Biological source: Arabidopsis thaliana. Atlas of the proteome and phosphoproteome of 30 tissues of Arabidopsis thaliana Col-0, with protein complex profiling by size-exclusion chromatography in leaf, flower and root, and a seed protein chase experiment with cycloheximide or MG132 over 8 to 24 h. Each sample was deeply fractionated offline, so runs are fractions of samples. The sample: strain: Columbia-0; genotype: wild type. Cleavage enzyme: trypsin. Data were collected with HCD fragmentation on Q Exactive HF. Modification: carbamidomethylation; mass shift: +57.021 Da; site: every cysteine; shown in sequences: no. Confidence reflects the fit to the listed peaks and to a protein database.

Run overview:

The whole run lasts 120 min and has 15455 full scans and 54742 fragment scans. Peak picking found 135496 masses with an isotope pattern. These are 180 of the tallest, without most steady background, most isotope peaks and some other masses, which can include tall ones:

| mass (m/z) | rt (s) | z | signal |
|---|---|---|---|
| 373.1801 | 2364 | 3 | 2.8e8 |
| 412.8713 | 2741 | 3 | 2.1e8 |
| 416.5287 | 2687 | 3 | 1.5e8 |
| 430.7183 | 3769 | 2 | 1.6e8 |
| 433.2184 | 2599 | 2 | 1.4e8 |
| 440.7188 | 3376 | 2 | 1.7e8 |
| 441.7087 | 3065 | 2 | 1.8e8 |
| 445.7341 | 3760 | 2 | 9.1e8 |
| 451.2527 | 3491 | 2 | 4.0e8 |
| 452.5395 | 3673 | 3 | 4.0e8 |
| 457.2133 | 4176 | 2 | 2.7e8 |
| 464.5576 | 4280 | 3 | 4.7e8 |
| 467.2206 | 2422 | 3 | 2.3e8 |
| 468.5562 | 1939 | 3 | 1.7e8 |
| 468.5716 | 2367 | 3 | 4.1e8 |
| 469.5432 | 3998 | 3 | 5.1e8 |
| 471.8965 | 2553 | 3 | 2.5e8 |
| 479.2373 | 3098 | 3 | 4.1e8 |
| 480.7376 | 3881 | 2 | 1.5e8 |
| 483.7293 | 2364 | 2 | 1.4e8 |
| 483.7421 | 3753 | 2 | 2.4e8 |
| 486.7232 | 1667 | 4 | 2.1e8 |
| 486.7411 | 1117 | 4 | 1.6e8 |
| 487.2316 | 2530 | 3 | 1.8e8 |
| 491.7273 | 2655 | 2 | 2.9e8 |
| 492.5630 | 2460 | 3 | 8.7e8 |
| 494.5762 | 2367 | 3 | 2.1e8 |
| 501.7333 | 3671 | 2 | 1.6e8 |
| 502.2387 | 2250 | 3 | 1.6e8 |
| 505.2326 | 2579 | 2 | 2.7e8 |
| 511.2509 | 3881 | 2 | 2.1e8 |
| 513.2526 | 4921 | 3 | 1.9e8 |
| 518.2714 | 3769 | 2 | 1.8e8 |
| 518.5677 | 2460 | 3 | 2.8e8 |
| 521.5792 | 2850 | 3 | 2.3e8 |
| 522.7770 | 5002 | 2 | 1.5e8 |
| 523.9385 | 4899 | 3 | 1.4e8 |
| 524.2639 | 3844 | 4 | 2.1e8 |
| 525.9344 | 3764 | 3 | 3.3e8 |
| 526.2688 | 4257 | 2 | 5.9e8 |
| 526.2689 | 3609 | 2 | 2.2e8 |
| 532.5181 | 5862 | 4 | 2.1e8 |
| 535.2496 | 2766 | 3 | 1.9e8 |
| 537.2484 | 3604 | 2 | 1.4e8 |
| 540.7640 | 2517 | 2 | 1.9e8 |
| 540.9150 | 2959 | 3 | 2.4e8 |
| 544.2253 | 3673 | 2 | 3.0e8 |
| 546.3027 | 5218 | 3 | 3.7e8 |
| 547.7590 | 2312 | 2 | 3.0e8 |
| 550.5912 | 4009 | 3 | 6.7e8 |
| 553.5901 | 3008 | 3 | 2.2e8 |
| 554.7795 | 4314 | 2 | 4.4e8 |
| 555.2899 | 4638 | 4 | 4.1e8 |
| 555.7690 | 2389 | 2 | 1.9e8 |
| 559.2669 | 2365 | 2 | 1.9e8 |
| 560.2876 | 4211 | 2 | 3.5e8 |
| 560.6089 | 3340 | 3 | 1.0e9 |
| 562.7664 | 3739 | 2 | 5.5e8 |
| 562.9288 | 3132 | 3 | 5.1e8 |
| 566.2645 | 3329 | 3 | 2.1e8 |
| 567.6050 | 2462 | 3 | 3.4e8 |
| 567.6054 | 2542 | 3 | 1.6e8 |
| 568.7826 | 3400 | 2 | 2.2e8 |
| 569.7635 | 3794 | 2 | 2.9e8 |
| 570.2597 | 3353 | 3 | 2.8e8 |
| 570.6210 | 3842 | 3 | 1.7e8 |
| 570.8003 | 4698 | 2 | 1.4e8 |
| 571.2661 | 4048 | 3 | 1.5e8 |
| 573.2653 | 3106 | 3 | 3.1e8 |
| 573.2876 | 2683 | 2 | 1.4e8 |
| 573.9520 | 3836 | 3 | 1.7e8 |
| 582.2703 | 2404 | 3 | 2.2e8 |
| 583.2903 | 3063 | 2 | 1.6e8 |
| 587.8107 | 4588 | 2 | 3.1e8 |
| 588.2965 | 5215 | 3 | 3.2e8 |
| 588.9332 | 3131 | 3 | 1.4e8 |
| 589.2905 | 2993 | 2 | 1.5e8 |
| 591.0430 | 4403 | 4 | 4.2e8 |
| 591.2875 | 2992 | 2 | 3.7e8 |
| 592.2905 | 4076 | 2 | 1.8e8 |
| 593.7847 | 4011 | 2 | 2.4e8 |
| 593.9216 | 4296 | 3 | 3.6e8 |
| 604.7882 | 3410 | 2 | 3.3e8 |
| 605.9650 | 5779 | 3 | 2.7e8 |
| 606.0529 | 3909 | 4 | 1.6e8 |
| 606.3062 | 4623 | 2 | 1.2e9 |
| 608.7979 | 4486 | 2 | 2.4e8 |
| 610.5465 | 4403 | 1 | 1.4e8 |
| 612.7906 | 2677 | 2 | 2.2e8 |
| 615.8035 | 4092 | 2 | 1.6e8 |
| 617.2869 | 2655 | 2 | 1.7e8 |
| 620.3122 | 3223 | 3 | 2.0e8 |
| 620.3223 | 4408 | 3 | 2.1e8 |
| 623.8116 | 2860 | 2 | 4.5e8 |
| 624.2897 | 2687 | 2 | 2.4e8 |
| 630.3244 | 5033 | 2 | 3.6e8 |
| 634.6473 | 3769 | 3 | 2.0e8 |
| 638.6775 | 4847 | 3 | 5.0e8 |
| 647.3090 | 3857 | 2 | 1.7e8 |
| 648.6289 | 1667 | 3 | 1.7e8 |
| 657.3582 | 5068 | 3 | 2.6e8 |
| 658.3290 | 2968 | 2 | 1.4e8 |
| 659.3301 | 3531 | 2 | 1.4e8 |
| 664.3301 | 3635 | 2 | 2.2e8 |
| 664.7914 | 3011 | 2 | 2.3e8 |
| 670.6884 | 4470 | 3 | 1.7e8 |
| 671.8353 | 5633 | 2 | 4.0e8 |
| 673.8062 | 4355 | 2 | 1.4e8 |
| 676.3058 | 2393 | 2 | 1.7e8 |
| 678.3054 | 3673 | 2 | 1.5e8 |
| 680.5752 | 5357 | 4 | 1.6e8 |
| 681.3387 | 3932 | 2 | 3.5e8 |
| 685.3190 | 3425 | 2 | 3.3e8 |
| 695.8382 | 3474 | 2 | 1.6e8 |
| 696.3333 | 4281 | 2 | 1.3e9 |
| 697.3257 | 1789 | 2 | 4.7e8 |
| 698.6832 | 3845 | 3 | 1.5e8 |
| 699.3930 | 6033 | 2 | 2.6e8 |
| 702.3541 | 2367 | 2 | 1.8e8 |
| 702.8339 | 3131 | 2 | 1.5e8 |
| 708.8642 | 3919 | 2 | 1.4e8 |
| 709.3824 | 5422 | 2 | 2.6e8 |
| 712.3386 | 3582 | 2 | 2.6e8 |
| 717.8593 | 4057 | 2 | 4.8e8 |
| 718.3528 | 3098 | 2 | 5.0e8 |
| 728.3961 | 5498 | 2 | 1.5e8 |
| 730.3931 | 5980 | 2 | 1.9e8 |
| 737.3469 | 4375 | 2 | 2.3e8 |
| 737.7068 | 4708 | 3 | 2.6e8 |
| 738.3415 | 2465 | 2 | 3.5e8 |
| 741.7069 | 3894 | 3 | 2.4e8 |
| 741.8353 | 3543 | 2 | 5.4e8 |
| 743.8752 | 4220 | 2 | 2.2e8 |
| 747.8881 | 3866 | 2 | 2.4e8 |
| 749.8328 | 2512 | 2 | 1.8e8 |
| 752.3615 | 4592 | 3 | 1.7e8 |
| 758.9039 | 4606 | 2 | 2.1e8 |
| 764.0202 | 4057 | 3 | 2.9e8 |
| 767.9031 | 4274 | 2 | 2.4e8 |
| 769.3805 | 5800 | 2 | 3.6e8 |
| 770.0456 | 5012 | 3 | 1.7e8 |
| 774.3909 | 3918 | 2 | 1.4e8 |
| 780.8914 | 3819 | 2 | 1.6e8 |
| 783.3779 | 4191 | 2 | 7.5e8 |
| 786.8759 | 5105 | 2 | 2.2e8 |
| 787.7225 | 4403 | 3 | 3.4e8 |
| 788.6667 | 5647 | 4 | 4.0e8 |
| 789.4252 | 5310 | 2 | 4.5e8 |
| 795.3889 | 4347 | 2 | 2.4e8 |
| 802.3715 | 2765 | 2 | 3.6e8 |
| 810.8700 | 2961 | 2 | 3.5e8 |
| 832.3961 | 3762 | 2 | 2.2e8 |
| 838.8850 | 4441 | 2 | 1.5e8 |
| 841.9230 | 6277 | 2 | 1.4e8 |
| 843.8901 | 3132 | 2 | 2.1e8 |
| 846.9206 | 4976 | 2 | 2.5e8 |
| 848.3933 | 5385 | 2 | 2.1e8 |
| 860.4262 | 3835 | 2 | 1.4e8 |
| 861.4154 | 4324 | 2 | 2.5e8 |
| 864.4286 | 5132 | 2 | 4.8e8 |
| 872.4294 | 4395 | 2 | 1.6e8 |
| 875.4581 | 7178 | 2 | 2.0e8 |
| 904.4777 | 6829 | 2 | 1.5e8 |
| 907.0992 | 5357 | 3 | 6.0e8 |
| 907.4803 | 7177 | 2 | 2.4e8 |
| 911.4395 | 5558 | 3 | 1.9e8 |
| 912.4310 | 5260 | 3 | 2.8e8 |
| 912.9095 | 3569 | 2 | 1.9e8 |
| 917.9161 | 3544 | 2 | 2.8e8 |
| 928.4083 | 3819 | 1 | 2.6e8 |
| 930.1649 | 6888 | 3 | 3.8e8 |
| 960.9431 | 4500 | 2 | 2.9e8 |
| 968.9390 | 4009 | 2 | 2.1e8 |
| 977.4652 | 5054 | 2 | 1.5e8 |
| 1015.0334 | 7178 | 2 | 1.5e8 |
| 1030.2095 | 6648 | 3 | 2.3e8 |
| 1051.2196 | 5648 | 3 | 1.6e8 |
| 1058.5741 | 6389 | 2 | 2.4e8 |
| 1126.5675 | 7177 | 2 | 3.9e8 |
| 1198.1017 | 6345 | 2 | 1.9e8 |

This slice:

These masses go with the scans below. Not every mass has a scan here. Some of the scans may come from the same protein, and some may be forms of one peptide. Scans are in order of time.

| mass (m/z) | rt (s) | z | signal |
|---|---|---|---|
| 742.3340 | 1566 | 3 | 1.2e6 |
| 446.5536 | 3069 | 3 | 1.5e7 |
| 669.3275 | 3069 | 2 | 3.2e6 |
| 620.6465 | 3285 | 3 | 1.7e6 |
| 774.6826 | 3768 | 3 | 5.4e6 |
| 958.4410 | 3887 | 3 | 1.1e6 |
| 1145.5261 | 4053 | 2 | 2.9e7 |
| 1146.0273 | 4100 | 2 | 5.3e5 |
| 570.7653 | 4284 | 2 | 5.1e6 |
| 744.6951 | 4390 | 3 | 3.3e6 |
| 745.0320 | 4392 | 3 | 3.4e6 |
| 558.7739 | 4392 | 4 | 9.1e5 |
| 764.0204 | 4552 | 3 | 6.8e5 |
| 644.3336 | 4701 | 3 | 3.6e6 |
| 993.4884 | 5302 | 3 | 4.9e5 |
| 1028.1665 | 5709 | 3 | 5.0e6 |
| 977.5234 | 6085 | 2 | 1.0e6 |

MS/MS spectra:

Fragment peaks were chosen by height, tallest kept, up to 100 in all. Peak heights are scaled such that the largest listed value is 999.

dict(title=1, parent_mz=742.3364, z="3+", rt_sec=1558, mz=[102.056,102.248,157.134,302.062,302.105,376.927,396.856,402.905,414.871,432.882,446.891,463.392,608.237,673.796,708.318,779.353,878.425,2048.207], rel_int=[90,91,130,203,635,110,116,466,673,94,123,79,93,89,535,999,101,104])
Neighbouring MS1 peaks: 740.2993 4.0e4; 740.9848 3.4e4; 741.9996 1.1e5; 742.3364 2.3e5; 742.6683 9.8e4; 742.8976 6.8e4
Sequence: LADNKEEESSENVAGNSSSEK selected as M+1 - 60%; else something else - 40%
From: DNA topoisomerase 2 (TOP2, P30182), if the peptide is right
Identified fragments:
102.056	immonium E
157.134	a2
673.796	b12^2
708.318	y7
779.353	y8
878.425	y9

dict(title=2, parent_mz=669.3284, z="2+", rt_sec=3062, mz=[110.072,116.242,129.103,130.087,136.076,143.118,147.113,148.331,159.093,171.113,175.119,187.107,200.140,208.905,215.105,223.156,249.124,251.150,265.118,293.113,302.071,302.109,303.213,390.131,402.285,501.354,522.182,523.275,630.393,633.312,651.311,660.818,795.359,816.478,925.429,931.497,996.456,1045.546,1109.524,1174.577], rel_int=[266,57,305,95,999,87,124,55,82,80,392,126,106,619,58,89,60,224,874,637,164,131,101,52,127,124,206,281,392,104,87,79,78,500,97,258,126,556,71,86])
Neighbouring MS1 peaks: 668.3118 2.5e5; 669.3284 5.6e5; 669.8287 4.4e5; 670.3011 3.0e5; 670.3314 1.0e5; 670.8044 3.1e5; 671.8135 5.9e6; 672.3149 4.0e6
Sequence: YENDWEVVKR - 99%
From: 2,3-bisphosphoglycerate-independent phosphoglycerate mutase 1 (PGM1, O04499)
Identified fragments:
136.076	immonium Y
159.093	immonium W
175.119	y1
265.118	a2
293.113	b2
303.213	y2
390.131	b3-NH3
402.285	y3
501.354	y4
522.182	b4
523.275	y8^2
630.393	y5
660.818	precursor-NH3^2
816.478	y6
931.497	y7
1045.546	y8
1174.577	y9

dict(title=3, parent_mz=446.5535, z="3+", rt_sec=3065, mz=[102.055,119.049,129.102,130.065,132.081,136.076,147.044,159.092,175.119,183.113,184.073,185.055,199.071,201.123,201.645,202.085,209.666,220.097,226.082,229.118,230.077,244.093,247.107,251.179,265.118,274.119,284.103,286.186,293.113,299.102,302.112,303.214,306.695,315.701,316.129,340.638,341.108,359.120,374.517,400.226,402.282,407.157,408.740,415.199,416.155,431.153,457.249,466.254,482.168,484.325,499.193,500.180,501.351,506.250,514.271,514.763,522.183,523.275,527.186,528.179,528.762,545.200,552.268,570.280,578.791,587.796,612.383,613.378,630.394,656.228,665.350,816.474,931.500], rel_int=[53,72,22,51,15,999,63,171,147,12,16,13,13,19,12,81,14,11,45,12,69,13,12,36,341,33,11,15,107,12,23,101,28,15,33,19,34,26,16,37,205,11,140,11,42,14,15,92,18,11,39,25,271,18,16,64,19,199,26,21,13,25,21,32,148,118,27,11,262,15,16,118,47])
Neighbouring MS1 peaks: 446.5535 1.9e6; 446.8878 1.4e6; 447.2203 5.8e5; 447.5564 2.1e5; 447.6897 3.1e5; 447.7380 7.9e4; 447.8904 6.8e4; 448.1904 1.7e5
The same neutral mass as scan 2, in a different charge state and at about the same time. Recurring here: that scan's y1, y2, y3, y4, y5, y6, y7 and y8^2.
Sequence: YENDWEVVKR - 99%
From: 2,3-bisphosphoglycerate-independent phosphoglycerate mutase 1 (PGM1, O04499)
Identified fragments:
102.055	immonium E
136.076	immonium Y
159.092	immonium W
175.119	y1
201.123	int EV-CO
201.645	y3^2
226.082	int EN-H2O
229.118	int EV
230.077	int ND
244.093	int EN
251.179	y4^2
265.118	a2
274.119	int DW-CO
286.186	y2-NH3
293.113	b2
302.112	int DW
303.214	y2
306.695	y5-H2O^2
315.701	y5^2
316.129	int WE
341.108	int END-H2O
359.120	int END
400.226	y6-NH3^2
402.282	y3
407.157	b3
408.740	y6^2
415.199	int WEV
416.155	int NDW
431.153	int DWE
457.249	y7-H2O^2
466.254	y7^2
484.325	y4-NH3
501.351	y4
514.271	y8-H2O^2
514.763	y8-NH3^2
522.183	b4
523.275	y8^2
545.200	int ENDW
578.791	y9-H2O^2
587.796	y9^2
612.383	y5-H2O
630.394	y5
816.474	y6
931.500	y7

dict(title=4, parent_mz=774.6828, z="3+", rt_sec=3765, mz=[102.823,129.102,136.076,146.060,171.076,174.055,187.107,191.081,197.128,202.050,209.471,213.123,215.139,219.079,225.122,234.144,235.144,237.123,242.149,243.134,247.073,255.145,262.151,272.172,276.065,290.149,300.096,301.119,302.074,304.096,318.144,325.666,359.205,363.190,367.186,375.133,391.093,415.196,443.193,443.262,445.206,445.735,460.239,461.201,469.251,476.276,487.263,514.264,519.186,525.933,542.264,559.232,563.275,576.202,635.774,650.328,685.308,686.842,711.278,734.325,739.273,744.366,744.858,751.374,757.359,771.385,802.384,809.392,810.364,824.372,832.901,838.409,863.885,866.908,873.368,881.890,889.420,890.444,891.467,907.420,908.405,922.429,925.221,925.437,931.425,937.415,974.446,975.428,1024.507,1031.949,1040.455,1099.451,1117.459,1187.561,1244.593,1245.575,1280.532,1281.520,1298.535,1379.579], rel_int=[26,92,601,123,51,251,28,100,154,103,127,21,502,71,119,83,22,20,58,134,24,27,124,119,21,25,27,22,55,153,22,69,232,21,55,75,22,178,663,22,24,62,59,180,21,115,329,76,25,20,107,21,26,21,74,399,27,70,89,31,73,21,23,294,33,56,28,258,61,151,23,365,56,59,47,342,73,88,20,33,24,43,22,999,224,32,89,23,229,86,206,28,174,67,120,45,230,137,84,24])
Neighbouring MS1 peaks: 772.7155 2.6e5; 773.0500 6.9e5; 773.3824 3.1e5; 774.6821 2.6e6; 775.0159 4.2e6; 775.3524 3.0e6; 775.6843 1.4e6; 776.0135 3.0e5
Sequence: ELW[Dioxidation]VDCDKGYVSSTYQSPR - 90%
From: Peptidase A1 domain-containing protein (C24_LOCUS274, A0A5S9SDS5)
Identified fragments:
136.076	immonium Y
187.107	int VS
215.139	a2
225.122	b2-H2O
243.134	b2
255.145	y2-NH3
272.172	y2
276.065	int DC
290.149	int W[Dioxidation]V-CO
318.144	int W[Dioxidation]V
325.666	y5^2
359.205	y3
367.186	y6-H2O^2
375.133	int VDC
391.093	int DCD
443.193	b3-H2O
461.201	b3
469.251	y4-H2O
487.263	y4
519.186	int DCDK
542.264	b4-H2O
559.232	b9-H2O^2
650.328	y5
686.842	y12^2
744.366	y13^2
751.374	y6
824.372	y14^2
838.409	y7
873.368	y15-NH3^2
881.890	y15^2
907.420	y8-H2O
908.405	y8-NH3
922.429	y16-H2O^2
925.437	y8
931.425	y16^2
1024.507	y9
1031.949	y17-NH3^2
1040.455	y17^2
1117.459	b9-H2O
1187.561	y10
1244.593	y11
1280.532	b10-H2O
1281.520	b10-NH3
1298.535	b10

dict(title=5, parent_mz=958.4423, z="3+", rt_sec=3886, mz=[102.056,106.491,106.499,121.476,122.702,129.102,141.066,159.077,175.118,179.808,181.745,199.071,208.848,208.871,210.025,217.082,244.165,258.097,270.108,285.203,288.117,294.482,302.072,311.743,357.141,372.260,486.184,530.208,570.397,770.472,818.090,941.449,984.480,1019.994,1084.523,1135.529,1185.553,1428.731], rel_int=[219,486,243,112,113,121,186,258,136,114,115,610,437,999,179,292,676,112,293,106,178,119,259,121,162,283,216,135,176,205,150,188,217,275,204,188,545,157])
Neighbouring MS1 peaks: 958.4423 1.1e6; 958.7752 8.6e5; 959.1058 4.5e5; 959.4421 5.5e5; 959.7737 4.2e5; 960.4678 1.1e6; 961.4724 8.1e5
Sequence: ASESETTEASYSAMDTDNNVAEVVKPK - 90%
From: DNA topoisomerase 2 (TOP2, P30182)
Identified fragments:
102.056	immonium E
129.102	y1-H2O
141.066	b2-H2O
159.077	b2
199.071	int SE-H2O
217.082	int SE
244.165	y2
270.108	b3-H2O
288.117	b3
357.141	b4-H2O
372.260	y3
486.184	b5-H2O
570.397	y5
770.472	y7
984.480	y18^2
1019.994	y19^2
1084.523	y20^2
1185.553	y22^2
1428.731	y13

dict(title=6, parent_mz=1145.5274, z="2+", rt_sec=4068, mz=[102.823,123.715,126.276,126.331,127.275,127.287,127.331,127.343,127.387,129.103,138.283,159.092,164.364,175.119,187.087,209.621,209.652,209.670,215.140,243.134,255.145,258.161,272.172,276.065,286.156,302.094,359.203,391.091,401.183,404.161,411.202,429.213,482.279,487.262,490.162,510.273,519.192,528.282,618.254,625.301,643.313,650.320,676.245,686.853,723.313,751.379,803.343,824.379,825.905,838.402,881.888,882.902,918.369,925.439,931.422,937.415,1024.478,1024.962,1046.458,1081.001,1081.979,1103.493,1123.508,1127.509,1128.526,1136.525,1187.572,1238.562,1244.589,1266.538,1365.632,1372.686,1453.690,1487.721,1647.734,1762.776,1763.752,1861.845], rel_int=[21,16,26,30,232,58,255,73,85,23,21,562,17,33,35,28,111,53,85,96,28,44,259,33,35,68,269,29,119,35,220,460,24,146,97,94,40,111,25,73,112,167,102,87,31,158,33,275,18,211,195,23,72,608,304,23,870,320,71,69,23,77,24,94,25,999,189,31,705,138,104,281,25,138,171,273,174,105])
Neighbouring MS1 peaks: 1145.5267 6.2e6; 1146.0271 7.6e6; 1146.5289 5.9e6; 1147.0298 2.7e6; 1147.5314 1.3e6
Against scan 4, this peptide measures about 31.99 Da lighter. Recurring here: scan 4's y7, y8, y10, y11, y12^2, y14^2, y15^2 and y16^2. Moved by the same mass, divided by the ion's charge: that scan's b3 to 429.213, b10 to 1266.538, y17^2 to 1024.478.
Sequence: ELWVDCDKGYVSSTYQSPR - 99%
From: Peptidase A1 domain-containing protein (C24_LOCUS274, A0A5S9SDS5)
Identified fragments:
159.092	immonium W
175.119	y1
215.140	a2
243.134	b2
255.145	y2-NH3
258.161	int WV-CO
272.172	y2
276.065	int DC
286.156	int WV
359.203	y3
391.091	int DCD
401.183	int WVD
404.161	int CDK
411.202	b3-H2O
429.213	b3
487.262	y4
490.162	int VDCD
510.273	b4-H2O
528.282	b4
625.301	b5-H2O
643.313	b5
650.320	y5
686.853	y12^2
751.379	y6
803.343	b6
824.379	y14^2
838.402	y7
881.888	y15^2
918.369	b7
925.439	y8
931.422	y16^2
1024.478	y17^2
1046.458	b8
1081.001	y18^2
1103.493	b9
1136.525	precursor-H2O^2
1187.572	y10
1244.589	y11
1266.538	b10
1365.632	b11
1372.686	y12
1487.721	y13
1647.734	y14
1762.776	y15
1861.845	y16

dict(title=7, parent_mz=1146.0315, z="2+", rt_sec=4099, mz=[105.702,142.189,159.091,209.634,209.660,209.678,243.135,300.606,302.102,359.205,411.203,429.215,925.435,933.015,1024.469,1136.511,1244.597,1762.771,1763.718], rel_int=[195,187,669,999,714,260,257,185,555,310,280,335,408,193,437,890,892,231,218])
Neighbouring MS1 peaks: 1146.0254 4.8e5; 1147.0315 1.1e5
Sequence: ELWVDCDKGYVSSTYQSPR selected as M+1 - 90%
From: Peptidase A1 domain-containing protein (C24_LOCUS274, A0A5S9SDS5)
Identified fragments:
159.091	immonium W
243.135	b2
359.205	y3
411.203	b3-H2O
429.215	b3
925.435	y8
1024.469	y17^2
1136.511	precursor-H2O^2
1244.597	y11
1762.771	y15

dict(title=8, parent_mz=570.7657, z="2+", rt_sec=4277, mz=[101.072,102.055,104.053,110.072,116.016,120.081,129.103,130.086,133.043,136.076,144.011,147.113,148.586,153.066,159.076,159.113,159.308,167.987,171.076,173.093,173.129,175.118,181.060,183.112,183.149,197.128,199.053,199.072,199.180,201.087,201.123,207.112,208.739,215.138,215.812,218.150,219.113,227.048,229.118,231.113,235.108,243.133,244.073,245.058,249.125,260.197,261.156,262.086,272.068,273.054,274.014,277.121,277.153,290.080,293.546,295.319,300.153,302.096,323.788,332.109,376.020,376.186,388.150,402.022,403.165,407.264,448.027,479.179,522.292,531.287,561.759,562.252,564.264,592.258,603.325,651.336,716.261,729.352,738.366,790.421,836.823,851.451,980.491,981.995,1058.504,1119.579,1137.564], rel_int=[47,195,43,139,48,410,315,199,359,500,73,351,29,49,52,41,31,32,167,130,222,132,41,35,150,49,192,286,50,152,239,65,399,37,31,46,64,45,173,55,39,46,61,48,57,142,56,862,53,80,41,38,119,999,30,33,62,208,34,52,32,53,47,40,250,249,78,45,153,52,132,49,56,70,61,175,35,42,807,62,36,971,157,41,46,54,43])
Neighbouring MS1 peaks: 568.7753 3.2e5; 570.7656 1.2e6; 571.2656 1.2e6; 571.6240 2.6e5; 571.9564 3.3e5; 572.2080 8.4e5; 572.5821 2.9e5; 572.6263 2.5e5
Sequence: CELSEDFLK - 99%
From: DNA topoisomerase 2 (TOP2, P30182)
Identified fragments:
102.055	immonium E
120.081	immonium F
129.103	y1-H2O
130.086	y1-NH3
133.043	a1
147.113	y1
173.129	int LS-CO
183.112	int LS-H2O
201.123	int LS
215.138	int EL-CO
243.133	int EL
260.197	y2
262.086	a2
272.068	b2-H2O
290.080	b2
332.109	int SED
376.186	int DFL
403.165	b3
407.264	y3
479.179	int SEDF
522.292	y4
561.759	precursor-H2O^2
562.252	precursor-NH3^2
651.336	y5
716.261	b6-H2O
738.366	y6
851.451	y7
980.491	y8

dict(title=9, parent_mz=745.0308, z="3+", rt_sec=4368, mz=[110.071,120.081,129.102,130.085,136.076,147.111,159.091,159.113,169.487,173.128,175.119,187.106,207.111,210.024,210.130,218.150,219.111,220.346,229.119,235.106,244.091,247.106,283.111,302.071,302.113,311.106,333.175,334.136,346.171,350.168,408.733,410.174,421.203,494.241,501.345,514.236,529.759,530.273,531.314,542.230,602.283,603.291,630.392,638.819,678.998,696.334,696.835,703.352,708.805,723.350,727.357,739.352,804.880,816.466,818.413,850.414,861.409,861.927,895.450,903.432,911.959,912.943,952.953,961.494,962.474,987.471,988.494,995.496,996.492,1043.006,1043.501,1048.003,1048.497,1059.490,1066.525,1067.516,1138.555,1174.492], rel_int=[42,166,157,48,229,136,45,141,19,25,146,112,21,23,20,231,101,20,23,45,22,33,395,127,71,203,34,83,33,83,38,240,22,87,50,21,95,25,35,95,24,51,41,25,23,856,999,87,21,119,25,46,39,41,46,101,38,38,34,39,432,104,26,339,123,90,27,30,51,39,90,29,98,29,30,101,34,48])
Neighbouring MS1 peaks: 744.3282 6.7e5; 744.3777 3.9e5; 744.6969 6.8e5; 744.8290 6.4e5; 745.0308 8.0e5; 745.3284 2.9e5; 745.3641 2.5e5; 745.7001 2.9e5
Sequence: M[Oxidation]YVTLDRYENDWEVVKR selected as M+1 - 99%
From: 2,3-bisphosphoglycerate-independent phosphoglycerate mutase 1 (PGM1, O04499)
Identified fragments:
136.076	immonium Y
159.091	immonium W
175.119	y1
247.106	b2-CH4SO
283.111	a2
311.106	b2
408.733	y6^2
410.174	b3
501.345	y4
529.759	b8^2
630.392	y5
708.805	b11^2
804.880	y12^2
816.466	y6
895.450	b7
903.432	y14-NH3^2
911.959	y14^2
961.494	y15^2
1043.006	y16^2
1043.501	y16^2 M+1

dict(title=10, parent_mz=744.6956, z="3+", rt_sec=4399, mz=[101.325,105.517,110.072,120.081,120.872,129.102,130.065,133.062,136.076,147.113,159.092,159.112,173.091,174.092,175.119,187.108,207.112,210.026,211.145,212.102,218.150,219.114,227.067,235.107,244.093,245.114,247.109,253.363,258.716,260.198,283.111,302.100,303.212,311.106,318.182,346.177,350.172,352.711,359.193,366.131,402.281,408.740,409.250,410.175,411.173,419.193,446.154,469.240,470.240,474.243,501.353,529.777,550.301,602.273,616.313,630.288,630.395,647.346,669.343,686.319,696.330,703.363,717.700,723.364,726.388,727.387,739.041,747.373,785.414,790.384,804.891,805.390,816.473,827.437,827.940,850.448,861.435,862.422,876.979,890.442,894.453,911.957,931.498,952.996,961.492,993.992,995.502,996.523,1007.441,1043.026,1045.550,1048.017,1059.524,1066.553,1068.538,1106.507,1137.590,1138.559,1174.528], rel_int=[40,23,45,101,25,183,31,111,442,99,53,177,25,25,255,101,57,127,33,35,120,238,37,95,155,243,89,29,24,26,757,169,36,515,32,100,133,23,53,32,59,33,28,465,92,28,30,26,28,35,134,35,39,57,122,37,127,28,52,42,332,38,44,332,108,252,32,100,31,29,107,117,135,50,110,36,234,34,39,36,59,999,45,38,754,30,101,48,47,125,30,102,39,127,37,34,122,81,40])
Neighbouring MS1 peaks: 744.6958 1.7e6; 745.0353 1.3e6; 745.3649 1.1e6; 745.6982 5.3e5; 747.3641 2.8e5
Relative to scan 2, this peptide measures about 894.42 Da heavier. Shared peaks include scan 2's y1, y2, y3, y4, y5, y6, y7 and y8.
Sequence: M[Oxidation]YVTLDRYENDWEVVKR - 99%
From: 2,3-bisphosphoglycerate-independent phosphoglycerate mutase 1 (PGM1, O04499)
Identified fragments:
136.076	immonium Y
159.092	immonium W
175.119	y1
244.093	int EN
247.109	b2-CH4SO
283.111	a2
303.212	y2
311.106	b2
346.177	b3-CH4SO
402.281	y3
408.740	y6^2
410.175	b3
501.353	y4
630.395	y5
723.364	precursor-CH4SO^3
747.373	y11^2
804.891	y12^2
805.390	y12^2 M+1
816.473	y6
861.435	y13^2
911.957	y14^2
931.498	y7
961.492	y15^2
1043.026	y16^2
1045.550	y8

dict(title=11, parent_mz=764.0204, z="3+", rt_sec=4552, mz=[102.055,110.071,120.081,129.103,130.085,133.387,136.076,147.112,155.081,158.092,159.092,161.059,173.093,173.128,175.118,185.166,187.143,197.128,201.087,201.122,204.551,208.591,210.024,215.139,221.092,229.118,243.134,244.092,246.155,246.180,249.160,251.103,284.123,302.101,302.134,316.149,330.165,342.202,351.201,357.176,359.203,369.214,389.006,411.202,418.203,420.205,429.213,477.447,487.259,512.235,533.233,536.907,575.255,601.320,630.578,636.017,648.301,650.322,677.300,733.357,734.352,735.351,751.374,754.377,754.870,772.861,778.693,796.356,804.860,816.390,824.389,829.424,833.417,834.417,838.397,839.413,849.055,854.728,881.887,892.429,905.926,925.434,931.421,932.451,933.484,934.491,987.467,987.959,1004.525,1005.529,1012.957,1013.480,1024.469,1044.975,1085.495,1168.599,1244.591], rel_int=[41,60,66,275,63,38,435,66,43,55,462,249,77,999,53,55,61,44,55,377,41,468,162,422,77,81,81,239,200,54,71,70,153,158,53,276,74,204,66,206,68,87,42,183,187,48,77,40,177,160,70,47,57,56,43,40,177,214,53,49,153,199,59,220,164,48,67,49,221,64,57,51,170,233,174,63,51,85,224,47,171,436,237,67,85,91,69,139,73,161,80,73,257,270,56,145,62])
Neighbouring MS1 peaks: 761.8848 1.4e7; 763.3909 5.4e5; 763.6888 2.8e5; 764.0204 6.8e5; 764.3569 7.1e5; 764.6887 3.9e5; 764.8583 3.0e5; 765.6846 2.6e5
Same neutral mass as scan 6, at another charge, but 8 min later. Shared peaks include that scan's y5, y6, y7, y8, y11, y15^2, y16^2 and y17^2.
Sequence: ELWVDCDKGYVSSTYQSPR - 99%
From: Peptidase A1 domain-containing protein (C24_LOCUS274, A0A5S9SDS5)
Identified fragments:
102.055	a1
136.076	immonium Y
158.092	y1-NH3
159.092	immonium W
175.118	y1
215.139	a2
243.134	b2
359.203	y3
411.202	b3-H2O
429.213	b3
487.259	y4
650.322	y5
733.357	y6-H2O
734.352	y6-NH3
735.351	y13-H2O^2
751.374	y6
838.397	y7
881.887	y15^2
925.434	y8
931.421	y16^2
1024.469	y17^2
1244.591	y11

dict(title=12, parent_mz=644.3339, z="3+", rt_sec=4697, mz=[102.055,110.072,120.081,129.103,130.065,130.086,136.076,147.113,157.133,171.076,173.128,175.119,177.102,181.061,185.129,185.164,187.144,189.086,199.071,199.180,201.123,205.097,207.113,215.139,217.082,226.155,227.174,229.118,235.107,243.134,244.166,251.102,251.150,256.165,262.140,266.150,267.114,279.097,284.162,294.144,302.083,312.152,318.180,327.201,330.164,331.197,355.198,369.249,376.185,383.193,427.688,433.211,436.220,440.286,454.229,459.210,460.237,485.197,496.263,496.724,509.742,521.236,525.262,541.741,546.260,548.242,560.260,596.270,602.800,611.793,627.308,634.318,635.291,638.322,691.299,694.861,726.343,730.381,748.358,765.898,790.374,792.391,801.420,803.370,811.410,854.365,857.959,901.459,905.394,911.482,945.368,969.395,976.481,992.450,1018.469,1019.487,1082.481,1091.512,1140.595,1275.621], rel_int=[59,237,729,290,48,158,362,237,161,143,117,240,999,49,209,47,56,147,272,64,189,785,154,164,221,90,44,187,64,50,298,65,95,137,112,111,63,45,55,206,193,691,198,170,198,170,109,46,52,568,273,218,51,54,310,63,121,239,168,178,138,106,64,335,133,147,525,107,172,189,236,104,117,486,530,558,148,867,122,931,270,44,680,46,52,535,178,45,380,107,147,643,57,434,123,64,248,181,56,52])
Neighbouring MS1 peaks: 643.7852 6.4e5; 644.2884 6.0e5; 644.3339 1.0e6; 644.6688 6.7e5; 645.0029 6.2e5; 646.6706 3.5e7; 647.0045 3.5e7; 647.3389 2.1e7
Sequence: ESLAAALALVHEHEESPK - 99%
From: TFIIS central domain-containing protein (C24_LOCUS23187, A0A5S9Y7Q1)
Identified fragments:
102.055	a1
110.072	immonium H
129.103	y1-H2O
130.086	y1-NH3
147.113	y1
189.086	a2
199.071	b2-H2O
217.082	b2
226.155	y2-H2O
244.166	y2
256.165	int LAA
312.152	b3-H2O
327.201	int LAAA
330.164	b3
331.197	y3
369.249	int ALAL
383.193	b4-H2O
454.229	b5-H2O
460.237	y4
496.724	y8^2
525.262	b6-H2O
546.260	y9^2
602.800	y10^2
638.322	y11^2
694.861	y12^2
726.343	y6
730.381	y13^2
765.898	y14^2
801.420	y15^2
857.959	y16^2
992.450	y8
1091.512	y9
1275.621	y11

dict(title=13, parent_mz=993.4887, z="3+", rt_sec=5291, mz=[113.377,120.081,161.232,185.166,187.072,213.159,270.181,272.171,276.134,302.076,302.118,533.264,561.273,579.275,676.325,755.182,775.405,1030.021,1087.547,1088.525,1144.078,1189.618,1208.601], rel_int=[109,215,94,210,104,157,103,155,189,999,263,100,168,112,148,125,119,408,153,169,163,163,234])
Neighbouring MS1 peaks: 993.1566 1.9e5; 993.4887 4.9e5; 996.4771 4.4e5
Sequence: GEFQVEIDPVDSGTVDVSAEITSNSKPR selected as M+2 - 90%
From: TFIIS central domain-containing protein (C24_LOCUS23187, A0A5S9Y7Q1)
Identified fragments:
120.081	immonium F
187.072	b2
272.171	y2
561.273	b5
1030.021	y20^2
1087.547	y21^2
1144.078	y22^2
1189.618	y11
1208.601	y23^2

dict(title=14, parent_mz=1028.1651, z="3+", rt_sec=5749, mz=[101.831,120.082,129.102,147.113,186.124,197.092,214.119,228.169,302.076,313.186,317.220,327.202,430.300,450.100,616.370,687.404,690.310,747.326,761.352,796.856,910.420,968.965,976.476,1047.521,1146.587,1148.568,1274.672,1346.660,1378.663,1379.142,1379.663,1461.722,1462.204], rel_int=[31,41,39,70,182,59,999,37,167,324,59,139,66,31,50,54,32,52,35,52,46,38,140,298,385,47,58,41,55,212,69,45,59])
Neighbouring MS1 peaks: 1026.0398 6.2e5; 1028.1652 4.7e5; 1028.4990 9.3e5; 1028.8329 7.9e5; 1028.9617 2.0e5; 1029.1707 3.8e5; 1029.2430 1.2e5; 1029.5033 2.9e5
Sequence: VNIPNGDM[Oxidation]VGHTGDIEATVVACEAADLAVK - 90%
From: 2,3-bisphosphoglycerate-independent phosphoglycerate mutase 1 (PGM1, O04499)
Identified fragments:
129.102	y1-H2O
147.113	y1
186.124	a2
197.092	b2-NH3
214.119	b2
228.169	y2-H2O
317.220	y3
327.202	b3
430.300	y4
616.370	y6
687.404	y7
910.420	b18-H2O^2
968.965	b19^2
976.476	y9
1047.521	y10
1146.587	y11
1346.660	y27-CH4SO^2
1378.663	y27^2

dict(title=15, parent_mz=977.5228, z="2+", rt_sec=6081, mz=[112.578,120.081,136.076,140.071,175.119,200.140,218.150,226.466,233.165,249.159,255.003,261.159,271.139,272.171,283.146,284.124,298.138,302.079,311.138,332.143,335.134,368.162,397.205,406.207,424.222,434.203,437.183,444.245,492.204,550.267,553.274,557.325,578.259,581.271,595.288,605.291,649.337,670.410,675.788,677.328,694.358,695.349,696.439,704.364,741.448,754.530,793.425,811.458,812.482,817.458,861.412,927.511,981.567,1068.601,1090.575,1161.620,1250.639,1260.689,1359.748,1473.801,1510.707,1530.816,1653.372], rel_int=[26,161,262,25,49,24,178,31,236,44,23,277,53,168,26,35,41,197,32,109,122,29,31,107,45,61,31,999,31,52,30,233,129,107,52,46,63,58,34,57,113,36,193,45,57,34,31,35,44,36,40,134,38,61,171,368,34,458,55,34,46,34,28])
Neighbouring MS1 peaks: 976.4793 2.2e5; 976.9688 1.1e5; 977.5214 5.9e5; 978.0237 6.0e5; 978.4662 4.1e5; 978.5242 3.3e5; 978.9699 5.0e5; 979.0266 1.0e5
Sequence: IFYGNVVAYDAALLPEAK - 99%
From: Similarity to unknown protein (Q9LU52)
Identified fragments:
120.081	immonium F
136.076	immonium Y
200.140	y2-H2O
218.150	y2
233.165	a2
261.159	b2
271.139	int GNV
283.146	int FY-CO
298.138	int PEA
311.138	int FY
335.134	int YGN
368.162	int FYG
406.207	b3-H2O
424.222	b3
434.203	int YGNV
444.245	y4
557.325	y5
578.259	b5-NH3
595.288	b5
670.410	y6
677.328	b6-NH3
694.358	b6
741.448	y7
793.425	b7
812.482	y8
927.511	y9
1090.575	y10
1161.620	y11
1260.689	y12
1359.748	y13
1473.801	y14
1530.816	y15

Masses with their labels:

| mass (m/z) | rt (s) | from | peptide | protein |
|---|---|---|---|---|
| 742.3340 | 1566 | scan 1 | LADNKEEESSENVAGNSSSEK selected as M+1 (uncertain) | TOP2, if the peptide is right |
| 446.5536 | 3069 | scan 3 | YENDWEVVKR | PGM1 |
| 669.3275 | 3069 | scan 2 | YENDWEVVKR | PGM1 |
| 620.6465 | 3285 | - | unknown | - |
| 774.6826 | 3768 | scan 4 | ELW[Dioxidation]VDCDKGYVSSTYQSPR | Peptidase A1 domain-containing protein (A0A5S9SDS5) |
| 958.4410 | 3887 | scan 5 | ASESETTEASYSAMDTDNNVAEVVKPK | TOP2 |
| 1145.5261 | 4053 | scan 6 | ELWVDCDKGYVSSTYQSPR | Peptidase A1 domain-containing protein (A0A5S9SDS5) |
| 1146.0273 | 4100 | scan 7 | ELWVDCDKGYVSSTYQSPR selected as M+1 | Peptidase A1 domain-containing protein (A0A5S9SDS5) |
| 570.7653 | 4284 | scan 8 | CELSEDFLK | TOP2 |
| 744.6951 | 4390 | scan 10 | M[Oxidation]YVTLDRYENDWEVVKR | PGM1 |
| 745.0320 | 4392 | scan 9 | M[Oxidation]YVTLDRYENDWEVVKR selected as M+1 | PGM1 |
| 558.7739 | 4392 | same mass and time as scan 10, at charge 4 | M[Oxidation]YVTLDRYENDWEVVKR | PGM1 |
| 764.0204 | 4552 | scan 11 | ELWVDCDKGYVSSTYQSPR | Peptidase A1 domain-containing protein (A0A5S9SDS5) |
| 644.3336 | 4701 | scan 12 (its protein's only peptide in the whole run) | ESLAAALALVHEHEESPK | TFIIS central domain-containing protein (A0A5S9Y7Q1) (rests on one peptide) |
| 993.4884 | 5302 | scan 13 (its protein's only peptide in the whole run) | GEFQVEIDPVDSGTVDVSAEITSNSKPR selected as M+2 | TFIIS central domain-containing protein (A0A5S9Y7Q1) (rests on one peptide) |
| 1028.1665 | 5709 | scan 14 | VNIPNGDM[Oxidation]VGHTGDIEATVVACEAADLAVK | PGM1 |
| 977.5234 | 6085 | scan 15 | IFYGNVVAYDAALLPEAK | Similarity to unknown protein (Q9LU52) |

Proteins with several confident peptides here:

- Scans 2, 3, 9, 10 and 14: 3 peptides of 2,3-bisphosphoglycerate-independent phosphoglycerate mutase 1 (PGM1, O04499). These scans cover residues 206-222 and 423-452 of its 557 residues.
- Scans 5 and 8: 2 peptides of DNA topoisomerase 2 (TOP2, P30182). These scans cover residues 394-402 and 1218-1244 of its 1473 residues. Scan 1 may belong here too.
- Scans 12 and 13: 2 peptides of TFIIS central domain-containing protein (C24_LOCUS23187, A0A5S9Y7Q1). These scans cover residues 216-233 and 462-489 of its 1008 residues.